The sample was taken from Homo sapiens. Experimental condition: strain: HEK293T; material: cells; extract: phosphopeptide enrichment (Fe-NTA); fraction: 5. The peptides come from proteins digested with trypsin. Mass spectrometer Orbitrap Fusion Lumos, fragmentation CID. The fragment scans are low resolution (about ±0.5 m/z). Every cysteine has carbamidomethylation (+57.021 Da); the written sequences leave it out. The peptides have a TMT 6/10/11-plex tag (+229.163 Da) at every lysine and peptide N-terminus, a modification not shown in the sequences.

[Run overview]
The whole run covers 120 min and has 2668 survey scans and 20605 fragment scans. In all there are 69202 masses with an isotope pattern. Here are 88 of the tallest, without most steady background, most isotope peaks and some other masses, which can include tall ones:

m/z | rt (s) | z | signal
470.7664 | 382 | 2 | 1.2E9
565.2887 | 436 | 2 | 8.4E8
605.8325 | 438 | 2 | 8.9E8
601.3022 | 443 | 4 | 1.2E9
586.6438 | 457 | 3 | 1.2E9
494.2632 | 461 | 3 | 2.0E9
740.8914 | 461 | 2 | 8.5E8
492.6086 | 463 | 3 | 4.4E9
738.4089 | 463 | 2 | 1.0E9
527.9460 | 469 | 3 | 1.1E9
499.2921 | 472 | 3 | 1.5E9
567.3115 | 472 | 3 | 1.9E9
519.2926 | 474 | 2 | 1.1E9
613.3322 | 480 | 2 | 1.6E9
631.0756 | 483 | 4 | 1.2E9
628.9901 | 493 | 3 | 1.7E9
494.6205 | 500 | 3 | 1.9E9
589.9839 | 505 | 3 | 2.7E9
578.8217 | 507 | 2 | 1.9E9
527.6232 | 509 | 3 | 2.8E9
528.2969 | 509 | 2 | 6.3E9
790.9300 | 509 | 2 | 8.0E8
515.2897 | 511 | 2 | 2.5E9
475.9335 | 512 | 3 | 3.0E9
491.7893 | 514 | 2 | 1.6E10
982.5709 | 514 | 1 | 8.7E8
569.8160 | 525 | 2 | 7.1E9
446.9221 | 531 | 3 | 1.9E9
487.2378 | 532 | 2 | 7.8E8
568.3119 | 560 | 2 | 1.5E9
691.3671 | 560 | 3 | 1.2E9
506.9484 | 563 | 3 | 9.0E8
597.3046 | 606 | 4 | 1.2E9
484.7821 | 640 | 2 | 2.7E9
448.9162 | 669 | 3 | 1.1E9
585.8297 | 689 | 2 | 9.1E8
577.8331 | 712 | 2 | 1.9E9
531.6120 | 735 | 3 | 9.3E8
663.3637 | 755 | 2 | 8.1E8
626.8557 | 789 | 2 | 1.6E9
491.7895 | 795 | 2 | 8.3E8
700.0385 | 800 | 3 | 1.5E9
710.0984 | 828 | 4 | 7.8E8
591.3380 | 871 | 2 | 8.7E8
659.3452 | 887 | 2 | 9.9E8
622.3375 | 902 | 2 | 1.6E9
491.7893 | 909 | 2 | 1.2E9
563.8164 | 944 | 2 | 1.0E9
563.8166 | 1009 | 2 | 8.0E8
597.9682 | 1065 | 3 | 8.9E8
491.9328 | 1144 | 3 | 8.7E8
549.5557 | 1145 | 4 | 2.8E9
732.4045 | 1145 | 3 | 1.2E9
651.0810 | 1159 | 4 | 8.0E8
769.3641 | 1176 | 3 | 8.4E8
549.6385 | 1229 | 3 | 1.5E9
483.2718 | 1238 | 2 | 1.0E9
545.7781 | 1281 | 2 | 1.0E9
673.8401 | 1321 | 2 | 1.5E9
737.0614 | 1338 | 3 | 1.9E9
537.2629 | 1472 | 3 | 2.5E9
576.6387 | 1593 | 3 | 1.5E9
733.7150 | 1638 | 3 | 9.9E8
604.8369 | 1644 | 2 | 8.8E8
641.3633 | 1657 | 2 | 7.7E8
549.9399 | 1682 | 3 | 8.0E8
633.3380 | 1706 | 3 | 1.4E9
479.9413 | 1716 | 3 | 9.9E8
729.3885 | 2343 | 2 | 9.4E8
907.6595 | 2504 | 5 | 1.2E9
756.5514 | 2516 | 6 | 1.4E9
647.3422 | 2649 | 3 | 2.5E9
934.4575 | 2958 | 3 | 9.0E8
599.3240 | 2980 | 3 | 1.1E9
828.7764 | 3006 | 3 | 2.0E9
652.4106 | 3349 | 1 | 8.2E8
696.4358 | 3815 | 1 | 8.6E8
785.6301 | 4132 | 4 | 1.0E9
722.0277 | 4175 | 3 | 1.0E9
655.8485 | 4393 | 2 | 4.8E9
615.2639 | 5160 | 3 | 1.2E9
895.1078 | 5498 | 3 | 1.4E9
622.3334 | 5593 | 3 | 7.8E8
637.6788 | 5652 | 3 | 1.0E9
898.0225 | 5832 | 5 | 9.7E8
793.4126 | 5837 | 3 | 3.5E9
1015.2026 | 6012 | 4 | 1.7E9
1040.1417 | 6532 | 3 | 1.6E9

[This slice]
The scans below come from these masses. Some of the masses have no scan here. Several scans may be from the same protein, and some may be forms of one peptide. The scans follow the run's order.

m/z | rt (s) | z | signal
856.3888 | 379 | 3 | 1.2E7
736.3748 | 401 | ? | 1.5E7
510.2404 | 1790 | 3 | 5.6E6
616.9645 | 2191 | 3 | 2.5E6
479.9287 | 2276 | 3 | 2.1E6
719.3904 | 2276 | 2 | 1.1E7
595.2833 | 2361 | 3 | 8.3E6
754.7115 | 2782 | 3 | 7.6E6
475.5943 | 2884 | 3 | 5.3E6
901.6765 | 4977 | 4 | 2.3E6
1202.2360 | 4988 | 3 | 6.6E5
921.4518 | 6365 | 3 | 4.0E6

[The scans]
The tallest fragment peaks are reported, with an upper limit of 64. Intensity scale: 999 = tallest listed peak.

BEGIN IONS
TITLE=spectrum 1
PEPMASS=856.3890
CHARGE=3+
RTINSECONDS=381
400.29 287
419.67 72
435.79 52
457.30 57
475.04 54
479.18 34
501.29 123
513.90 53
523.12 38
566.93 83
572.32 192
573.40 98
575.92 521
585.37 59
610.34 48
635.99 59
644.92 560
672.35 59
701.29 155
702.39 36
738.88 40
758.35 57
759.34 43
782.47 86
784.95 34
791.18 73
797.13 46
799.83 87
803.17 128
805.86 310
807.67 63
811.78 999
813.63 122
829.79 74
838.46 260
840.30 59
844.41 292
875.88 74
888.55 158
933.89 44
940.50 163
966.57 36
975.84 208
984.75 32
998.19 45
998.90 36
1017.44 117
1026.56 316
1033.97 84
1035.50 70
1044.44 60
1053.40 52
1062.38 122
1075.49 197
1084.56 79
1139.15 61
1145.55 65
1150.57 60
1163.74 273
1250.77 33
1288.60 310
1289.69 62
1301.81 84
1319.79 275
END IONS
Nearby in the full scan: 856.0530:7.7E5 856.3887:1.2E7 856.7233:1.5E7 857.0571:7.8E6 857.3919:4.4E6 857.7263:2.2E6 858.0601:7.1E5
First choice: VQQSSESSTSS[+79.9663]PSQHEATPGAR
ID confidence: 0.95
Protein: Zinc finger CCCH domain-containing protein 11A (ZC3H11A, O75152) (or a close relative)
Peak assignments:
* 400.29 = y4
* 457.30 = b2
* 501.29 = y5
* 566.93 = y11-H2O++
* 572.32 = y6
* 575.92 = y11++
* 585.37 = b3
* 610.34 = y12-H3PO4++
* 672.35 = b4
* 701.29 = y7
* 702.39 = y7 M+1
* 838.46 = y8
* 840.30 = y16++
* 888.55 = b6
* 933.89 = b15++
* 966.57 = y9
* 1033.97 = b17++
* 1075.49 = b18-H2O++
* 1145.55 = b9-H2O
* 1150.57 = y11
* 1163.74 = b9
* 1250.77 = b10

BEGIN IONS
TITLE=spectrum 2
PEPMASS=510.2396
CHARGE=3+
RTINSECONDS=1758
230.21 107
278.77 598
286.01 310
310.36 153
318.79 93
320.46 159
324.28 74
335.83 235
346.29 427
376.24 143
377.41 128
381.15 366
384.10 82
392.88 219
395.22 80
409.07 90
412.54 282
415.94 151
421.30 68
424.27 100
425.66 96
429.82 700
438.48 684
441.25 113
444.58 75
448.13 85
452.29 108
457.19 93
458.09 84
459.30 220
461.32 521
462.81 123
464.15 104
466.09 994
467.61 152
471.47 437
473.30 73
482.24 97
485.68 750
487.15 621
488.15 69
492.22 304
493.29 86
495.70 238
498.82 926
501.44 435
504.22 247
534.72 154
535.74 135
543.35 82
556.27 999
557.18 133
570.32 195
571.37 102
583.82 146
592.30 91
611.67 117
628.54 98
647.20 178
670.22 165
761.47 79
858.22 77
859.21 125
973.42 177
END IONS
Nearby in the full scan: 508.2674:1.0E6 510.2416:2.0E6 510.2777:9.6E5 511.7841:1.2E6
First choice: SNS[+79.9663]FNNPLGNR
ID confidence: 0.55
Also possible: S[+79.9663]NSFNNPLGNR (prob. 0.45)
Protein: Serine/threonine-protein kinase LATS1 (LATS1, O95835)
Peak assignments (first sequence):
* 230.21 = y4++
* 278.77 = y5++
* 324.28 = b4-H3PO4++
* 335.83 = y6++
* 346.29 = y3
* 381.15 = b5-H3PO4++
* 392.88 = y7++
* 421.30 = b5-H2O++
* 438.48 = b6-H3PO4++
* 441.25 = y4-H2O
* 459.30 = y4
* 466.09 = y8++
* 487.15 = b6++ or b7-H3PO4++
* 543.35 = b8-H3PO4++
* 556.27 = y5
* 557.18 = y5 M+1
* 570.32 = a3
* 592.30 = b8++
* 670.22 = y6
* 761.47 = b5-H3PO4
* 859.21 = b5
* 973.42 = b6

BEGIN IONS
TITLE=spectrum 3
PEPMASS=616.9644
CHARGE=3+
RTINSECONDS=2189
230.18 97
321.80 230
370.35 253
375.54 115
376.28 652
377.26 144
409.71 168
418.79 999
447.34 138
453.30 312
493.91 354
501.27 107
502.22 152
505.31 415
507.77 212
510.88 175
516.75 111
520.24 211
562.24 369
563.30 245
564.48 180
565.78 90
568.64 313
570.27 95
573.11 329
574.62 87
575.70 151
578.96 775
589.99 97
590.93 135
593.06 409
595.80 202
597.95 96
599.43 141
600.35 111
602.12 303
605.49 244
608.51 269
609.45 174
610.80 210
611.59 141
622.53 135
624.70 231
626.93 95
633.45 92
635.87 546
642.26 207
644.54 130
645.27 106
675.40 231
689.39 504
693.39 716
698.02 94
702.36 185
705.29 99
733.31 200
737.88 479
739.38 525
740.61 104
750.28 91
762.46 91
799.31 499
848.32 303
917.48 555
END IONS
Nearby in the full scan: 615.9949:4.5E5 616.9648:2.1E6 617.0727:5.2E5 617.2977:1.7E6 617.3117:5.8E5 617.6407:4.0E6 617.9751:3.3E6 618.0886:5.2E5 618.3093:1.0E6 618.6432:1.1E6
First choice: QLSMS[+79.9663]SADSADAK
ID confidence: 0.40
Also possible: QLSMSS[+79.9663]ADSADAK (prob. 0.30); QLSMSSADS[+79.9663]ADAK (prob. 0.15); QLS[+79.9663]MSSADSADAK (prob. 0.15)
Protein: Protein PRRC2B (PRRC2B, Q5JSZ5)
Peak assignments (first sequence):
* 376.28 = y1
* 377.26 = y1 M+1
* 447.34 = y2
* 507.77 = b7++
* 562.24 = y3
* 633.45 = y4
* 644.54 = b10++
* 689.39 = b4

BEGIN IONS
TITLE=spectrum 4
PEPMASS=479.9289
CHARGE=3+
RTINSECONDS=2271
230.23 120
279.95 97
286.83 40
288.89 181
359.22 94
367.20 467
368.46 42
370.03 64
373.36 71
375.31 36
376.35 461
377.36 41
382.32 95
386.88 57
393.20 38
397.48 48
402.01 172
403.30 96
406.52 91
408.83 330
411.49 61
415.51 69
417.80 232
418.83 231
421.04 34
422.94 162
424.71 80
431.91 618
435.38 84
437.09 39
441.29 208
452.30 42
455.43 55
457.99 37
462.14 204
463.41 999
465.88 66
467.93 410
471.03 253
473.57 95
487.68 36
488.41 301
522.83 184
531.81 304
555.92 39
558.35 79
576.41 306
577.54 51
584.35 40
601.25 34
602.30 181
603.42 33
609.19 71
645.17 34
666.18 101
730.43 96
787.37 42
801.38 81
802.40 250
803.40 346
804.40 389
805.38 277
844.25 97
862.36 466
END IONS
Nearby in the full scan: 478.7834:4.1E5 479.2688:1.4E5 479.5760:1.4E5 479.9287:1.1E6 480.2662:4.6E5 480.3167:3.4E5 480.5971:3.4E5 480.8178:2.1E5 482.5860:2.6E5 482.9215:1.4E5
First choice: S[+79.9663]PDGPVLSK
ID confidence: 0.95
Protein: Tetratricopeptide repeat protein 28 (TTC28, Q96AY4)
Peak assignments:
* 288.89 = y3++
* 359.22 = y1-NH3
* 376.35 = y1
* 377.36 = y1 M+1
* 382.32 = b5++
* 386.88 = y5++
* 406.52 = y6-H2O++
* 415.51 = y6++
* 422.94 = b6-H2O++
* 431.91 = b6++
* 463.41 = y2
* 488.41 = b7++
* 522.83 = b8-H2O++
* 531.81 = b8++
* 558.35 = y3-H2O
* 576.41 = y3
* 577.54 = y3 M+1
* 609.19 = b3
* 666.18 = b4
* 862.36 = b6

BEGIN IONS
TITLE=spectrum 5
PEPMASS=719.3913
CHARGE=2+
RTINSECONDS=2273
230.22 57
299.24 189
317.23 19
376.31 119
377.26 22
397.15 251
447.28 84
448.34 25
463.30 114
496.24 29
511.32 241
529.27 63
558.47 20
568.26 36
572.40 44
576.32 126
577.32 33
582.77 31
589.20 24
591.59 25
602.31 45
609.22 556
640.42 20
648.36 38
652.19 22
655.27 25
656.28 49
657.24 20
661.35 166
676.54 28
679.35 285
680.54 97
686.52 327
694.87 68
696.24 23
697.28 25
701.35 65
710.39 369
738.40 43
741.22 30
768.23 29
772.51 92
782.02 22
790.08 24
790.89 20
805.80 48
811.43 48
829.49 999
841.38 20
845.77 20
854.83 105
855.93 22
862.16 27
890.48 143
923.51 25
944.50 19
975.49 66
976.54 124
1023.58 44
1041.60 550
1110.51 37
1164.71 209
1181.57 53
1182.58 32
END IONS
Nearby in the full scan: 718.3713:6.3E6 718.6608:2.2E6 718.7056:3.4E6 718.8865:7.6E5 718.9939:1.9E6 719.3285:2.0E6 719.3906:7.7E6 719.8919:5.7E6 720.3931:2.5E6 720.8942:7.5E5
Same neutral mass as scan 4, in a different charge state and at about the same time. Shared peaks include that scan's b3, y1, y2 and y3.
First choice: S[+79.9663]PDGPVLSK
ID confidence: 0.99
Protein: Tetratricopeptide repeat protein 28 (TTC28, Q96AY4)
Peak assignments:
* 376.31 = y1
* 377.26 = y1 M+1
* 397.15 = b1
* 463.30 = y2
* 511.32 = b3-H3PO4
* 558.47 = y3-H2O
* 568.26 = b4-H3PO4
* 576.32 = y3
* 577.32 = y3 M+1
* 609.22 = b3
* 648.36 = b4-H2O
* 710.39 = precursor-H2O++
* 772.51 = y5
* 811.43 = y6-H2O
* 829.49 = y6
* 975.49 = b7
* 1023.58 = y8-H2O
* 1041.60 = y8

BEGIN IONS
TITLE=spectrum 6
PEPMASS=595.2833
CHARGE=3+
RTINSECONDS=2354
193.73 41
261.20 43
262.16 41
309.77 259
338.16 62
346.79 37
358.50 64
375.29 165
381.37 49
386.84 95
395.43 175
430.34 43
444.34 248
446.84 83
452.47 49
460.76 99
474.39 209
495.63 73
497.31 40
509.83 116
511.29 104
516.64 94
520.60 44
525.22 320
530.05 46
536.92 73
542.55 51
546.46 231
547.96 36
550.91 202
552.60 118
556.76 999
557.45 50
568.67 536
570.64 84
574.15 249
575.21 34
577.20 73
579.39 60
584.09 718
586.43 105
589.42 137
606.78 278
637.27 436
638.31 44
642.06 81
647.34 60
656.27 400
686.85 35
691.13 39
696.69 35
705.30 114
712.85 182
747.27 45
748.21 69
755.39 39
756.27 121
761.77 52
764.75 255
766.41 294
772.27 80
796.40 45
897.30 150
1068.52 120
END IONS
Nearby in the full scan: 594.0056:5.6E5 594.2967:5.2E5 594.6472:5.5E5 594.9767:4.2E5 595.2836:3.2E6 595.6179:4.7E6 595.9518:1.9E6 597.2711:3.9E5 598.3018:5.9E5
First choice: RYS[+79.9663]GNMEYVISR
ID confidence: 0.99
Protein: Serine/threonine-protein kinase LATS1 (LATS1, O95835)
Peak assignments:
* 193.73 = b1++
* 309.77 = b3-H3PO4++
* 338.16 = b4-H3PO4++
* 375.29 = y3
* 395.43 = b5-H3PO4++
* 444.34 = b5++
* 460.76 = b6-H3PO4++
* 474.39 = y4
* 509.83 = b6++
* 525.22 = b7-H3PO4++
* 574.15 = b7++
* 589.42 = precursor-H2O+++
* 606.78 = b8-H3PO4++
* 637.27 = y5
* 638.31 = y5 M+1
* 656.27 = b8++ or b9-H3PO4++
* 705.30 = b9++
* 712.85 = b10-H3PO4++
* 755.39 = b4-H2O
* 756.27 = b4-NH3 or b11-H3PO4++
* 761.77 = b10++
* 766.41 = y6
* 796.40 = b11-H2O++
* 897.30 = y7
* 1068.52 = y9

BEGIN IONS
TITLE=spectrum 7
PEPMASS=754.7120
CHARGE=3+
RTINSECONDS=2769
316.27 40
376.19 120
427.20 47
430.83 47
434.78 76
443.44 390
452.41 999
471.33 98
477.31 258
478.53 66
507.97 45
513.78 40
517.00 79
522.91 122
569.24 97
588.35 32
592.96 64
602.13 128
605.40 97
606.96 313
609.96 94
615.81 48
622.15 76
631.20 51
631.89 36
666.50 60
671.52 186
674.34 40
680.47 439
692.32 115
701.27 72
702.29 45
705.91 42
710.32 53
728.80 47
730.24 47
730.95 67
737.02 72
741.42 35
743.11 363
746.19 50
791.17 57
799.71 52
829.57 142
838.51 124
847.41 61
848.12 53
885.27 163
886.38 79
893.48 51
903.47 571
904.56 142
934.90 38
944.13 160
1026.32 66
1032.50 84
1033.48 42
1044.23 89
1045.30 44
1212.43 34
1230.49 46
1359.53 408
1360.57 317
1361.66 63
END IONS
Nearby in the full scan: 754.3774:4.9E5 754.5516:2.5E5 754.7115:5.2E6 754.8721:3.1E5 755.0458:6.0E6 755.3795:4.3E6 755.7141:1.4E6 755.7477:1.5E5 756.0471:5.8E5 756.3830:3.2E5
First choice: GTT[+79.9663]PPPPSWEPNSQTK
ID confidence: 0.70
Also possible: GT[+79.9663]TPPPPSWEPNSQTK (prob. 0.25)
Protein: Serine/threonine-protein kinase LATS1 (LATS1, O95835)
Peak assignments (first sequence):
* 376.19 = y1
* 452.41 = y6++
* 471.33 = b3-H3PO4
* 477.31 = y2
* 513.78 = b8-H2O++
* 522.91 = b8++
* 569.24 = b3
* 588.35 = y3-NH3
* 605.40 = y3
* 606.96 = b9-H2O++
* 609.96 = y8++
* 615.81 = b9++
* 631.20 = b10-H3PO4++
* 671.52 = b10-H2O++
* 674.34 = y4-H2O
* 680.47 = b10++
* 692.32 = y4
* 728.80 = b11++
* 737.02 = b12-H3PO4++
* 829.57 = b13++
* 838.51 = y13-H2O++
* 847.41 = y13++
* 893.48 = b14++
* 903.47 = y6
* 904.56 = y6 M+1
* 934.90 = b15-H2O++
* 944.13 = b15++
* 1032.50 = y7
* 1033.48 = y7 M+1
* 1230.49 = b9
* 1359.53 = b10
* 1360.57 = b10 M+1

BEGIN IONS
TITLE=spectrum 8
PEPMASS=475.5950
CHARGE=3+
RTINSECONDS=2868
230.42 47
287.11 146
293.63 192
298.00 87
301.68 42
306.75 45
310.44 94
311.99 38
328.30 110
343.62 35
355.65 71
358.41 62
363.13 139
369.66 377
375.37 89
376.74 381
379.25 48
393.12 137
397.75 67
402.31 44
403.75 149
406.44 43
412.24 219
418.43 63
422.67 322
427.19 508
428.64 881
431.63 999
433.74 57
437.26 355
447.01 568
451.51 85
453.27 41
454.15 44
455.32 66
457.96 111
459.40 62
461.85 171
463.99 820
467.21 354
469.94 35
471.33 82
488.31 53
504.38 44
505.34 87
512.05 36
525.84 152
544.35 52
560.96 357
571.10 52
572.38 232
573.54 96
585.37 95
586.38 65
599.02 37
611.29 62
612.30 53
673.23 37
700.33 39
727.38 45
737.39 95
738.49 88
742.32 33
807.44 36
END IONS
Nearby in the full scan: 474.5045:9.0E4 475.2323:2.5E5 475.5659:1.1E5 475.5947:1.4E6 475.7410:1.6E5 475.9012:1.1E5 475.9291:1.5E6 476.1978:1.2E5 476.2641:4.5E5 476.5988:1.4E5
First choice: QITTS[+79.9663]PITVR
ID confidence: 0.60
Also possible: QITT[+79.9663]SPITVR (prob. 0.35)
Protein: Serine/threonine-protein kinase LATS1 (LATS1, O95835)
Peak assignments (first sequence):
* 293.63 = y5++
* 375.37 = y3
* 376.74 = y6++
* 427.19 = y7++
* 453.27 = b2-H2O
* 471.33 = b2
* 488.31 = y4
* 544.35 = a3
* 572.38 = b3
* 573.54 = b3 M+1
* 585.37 = y5

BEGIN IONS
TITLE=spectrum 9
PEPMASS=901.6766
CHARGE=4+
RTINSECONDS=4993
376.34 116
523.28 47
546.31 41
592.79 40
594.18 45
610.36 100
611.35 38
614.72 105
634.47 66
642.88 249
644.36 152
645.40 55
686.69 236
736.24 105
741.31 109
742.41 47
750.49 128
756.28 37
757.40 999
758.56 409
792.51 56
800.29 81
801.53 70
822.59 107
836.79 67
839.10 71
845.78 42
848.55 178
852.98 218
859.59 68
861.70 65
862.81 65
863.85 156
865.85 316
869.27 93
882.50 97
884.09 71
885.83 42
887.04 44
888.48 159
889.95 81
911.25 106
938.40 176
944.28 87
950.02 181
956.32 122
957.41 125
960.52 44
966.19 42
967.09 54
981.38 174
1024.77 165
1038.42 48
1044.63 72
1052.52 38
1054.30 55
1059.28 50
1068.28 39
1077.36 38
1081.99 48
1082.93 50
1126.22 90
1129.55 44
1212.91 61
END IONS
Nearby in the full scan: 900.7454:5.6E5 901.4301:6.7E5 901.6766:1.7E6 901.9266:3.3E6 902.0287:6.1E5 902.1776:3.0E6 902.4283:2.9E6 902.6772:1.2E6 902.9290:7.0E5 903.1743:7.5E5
First choice: DSLVLPPTQSSSDSS[+79.9663]PPEVSGPSSSQMSM[+15.9949]K
ID confidence: 0.60
Also possible: DSLVLPPTQSSSDSSPPEVS[+79.9663]GPSSSQMSM[+15.9949]K (prob. 0.15); DSLVLPPTQSSSDS[+79.9663]SPPEVSGPSSSQMSM[+15.9949]K (prob. 0.10)
Protein: Zinc finger CCCH domain-containing protein 11A (ZC3H11A, O75152) (or a close relative), if the peptide is right
Peak assignments (first sequence):
* 376.34 = y1
* 523.28 = y2
* 610.36 = y3
* 611.35 = y3 M+1
* 642.88 = y10++
* 644.36 = b4
* 645.40 = b4 M+1
* 741.31 = y4
* 742.41 = y4 M+1
* 757.40 = b5
* 758.56 = b5 M+1
* 800.29 = y13++
* 822.59 = b14++
* 869.27 = y5
* 888.48 = y15-H2O++
* 938.40 = y6-H2O
* 956.32 = y6
* 981.38 = y16++
* 1024.77 = y17++
* 1052.52 = b8
* 1081.99 = y18++

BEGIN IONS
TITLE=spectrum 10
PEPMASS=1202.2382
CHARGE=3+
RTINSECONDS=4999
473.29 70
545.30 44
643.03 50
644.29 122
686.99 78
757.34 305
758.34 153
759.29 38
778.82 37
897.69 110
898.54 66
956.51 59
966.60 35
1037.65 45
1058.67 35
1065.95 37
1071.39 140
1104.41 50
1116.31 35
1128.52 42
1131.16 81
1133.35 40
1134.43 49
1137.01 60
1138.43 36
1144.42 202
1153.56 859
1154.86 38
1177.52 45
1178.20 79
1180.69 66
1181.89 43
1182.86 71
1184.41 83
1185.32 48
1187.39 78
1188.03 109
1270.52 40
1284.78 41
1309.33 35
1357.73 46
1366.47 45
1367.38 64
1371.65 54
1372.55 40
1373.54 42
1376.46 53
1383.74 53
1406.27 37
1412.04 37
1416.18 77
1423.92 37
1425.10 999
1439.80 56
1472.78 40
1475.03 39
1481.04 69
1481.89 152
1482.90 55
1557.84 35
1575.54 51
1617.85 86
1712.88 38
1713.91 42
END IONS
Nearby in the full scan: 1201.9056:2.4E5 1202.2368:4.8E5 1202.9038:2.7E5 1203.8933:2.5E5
First choice: DSLVLPPTQSSSDSS[+79.9663]PPEVSGPSSSQMSM[+15.9949]K with an M+1 precursor
ID confidence: 0.40
Also possible: DSLVLPPTQSSSDS[+79.9663]SPPEVSGPSSSQM[+15.9949]SMK with an M+1 precursor (prob. 0.10); DSLVLPPTQSSSDS[+79.9663]SPPEVSGPSSSQMSM[+15.9949]K with an M+1 precursor (prob. 0.10); DSLVLPPTQSS[+79.9663]SDSSPPEVSGPSSSQMSM[+15.9949]K with an M+1 precursor (prob. 0.05)
Protein: Zinc finger CCCH domain-containing protein 11A (ZC3H11A, O75152) (or a close relative), if the peptide is right
Peak assignments (first sequence):
* 545.30 = b3
* 644.29 = b4
* 757.34 = b5
* 758.34 = b5 M+1
* 897.69 = y15++
* 956.51 = y6
* 1180.69 = b9
* 1181.89 = b9 M+1
* 1284.78 = y10
* 1371.65 = y11
* 1372.55 = y11 M+1
* 1712.88 = b15-H3PO4
* 1713.91 = b15-H3PO4 M+1

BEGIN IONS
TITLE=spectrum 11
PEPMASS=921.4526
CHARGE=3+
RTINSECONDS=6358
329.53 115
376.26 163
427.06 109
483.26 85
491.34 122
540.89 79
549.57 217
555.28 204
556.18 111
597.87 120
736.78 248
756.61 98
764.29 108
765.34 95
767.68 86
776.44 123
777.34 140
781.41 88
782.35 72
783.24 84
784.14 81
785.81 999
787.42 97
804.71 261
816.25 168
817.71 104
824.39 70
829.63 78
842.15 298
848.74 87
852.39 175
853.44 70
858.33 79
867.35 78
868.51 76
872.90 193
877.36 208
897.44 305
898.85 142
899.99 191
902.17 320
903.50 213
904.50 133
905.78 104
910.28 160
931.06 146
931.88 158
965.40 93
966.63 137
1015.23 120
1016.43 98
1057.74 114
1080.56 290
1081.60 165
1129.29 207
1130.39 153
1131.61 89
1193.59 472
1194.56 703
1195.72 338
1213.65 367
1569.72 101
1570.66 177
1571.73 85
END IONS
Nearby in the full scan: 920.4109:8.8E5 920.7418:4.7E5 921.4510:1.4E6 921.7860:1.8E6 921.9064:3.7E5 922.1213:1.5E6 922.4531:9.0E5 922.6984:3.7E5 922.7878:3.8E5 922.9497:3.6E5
First choice: VPEPEALDLPDDLNLDS[+79.9663]EDK
ID confidence: 0.99
Protein: Midasin (MDN1, Q9NU22)
Peak assignments:
* 376.26 = y1
* 491.34 = y2
* 540.89 = b8++
* 555.28 = b3
* 736.78 = y10++
* 776.44 = y11-H2O++
* 781.41 = b5
* 785.81 = y11++
* 787.42 = y4
* 817.71 = b13++
* 824.39 = a6
* 842.15 = y12++
* 852.39 = b6
* 853.44 = b6 M+1
* 902.17 = y5
* 931.06 = b15++
* 965.40 = b7
* 1080.56 = b8
* 1081.60 = b8 M+1
* 1129.29 = y7
* 1130.39 = y7 M+1
* 1193.59 = b9
* 1569.72 = y11

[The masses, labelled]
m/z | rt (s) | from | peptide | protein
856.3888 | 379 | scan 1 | VQQSSESSTSS[+79.9663]PSQHEATPGAR | ZC3H11A (or a close relative)
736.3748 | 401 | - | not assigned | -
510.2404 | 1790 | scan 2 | SNS[+79.9663]FNNPLGNR (site uncertain) | LATS1
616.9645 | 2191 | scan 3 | QLSMS[+79.9663]SADSADAK (site uncertain) | PRRC2B
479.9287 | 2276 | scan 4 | S[+79.9663]PDGPVLSK | TTC28
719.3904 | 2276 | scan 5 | S[+79.9663]PDGPVLSK | TTC28
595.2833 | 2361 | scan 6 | RYS[+79.9663]GNMEYVISR | LATS1
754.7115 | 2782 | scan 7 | GTT[+79.9663]PPPPSWEPNSQTK (site uncertain) | LATS1
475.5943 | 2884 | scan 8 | QITTS[+79.9663]PITVR (site uncertain) | LATS1
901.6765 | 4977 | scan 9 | DSLVLPPTQSSSDSS[+79.9663]PPEVSGPSSSQMSM[+15.9949]K (uncertain) | ZC3H11A (or a close relative), if the peptide is right
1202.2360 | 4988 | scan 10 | DSLVLPPTQSSSDSS[+79.9663]PPEVSGPSSSQMSM[+15.9949]K with an M+1 precursor (only a guess) | ZC3H11A (or a close relative), if the peptide is right
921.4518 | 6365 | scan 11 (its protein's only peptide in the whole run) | VPEPEALDLPDDLNLDS[+79.9663]EDK | MDN1 (rests on one peptide)

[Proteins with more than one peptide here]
- Scans 2, 6, 7 and 8: 4 peptides of Serine/threonine-protein kinase LATS1 (LATS1, O95835). These scans cover residues 260-287, 462-472 and 609-618 of its 1130 residues.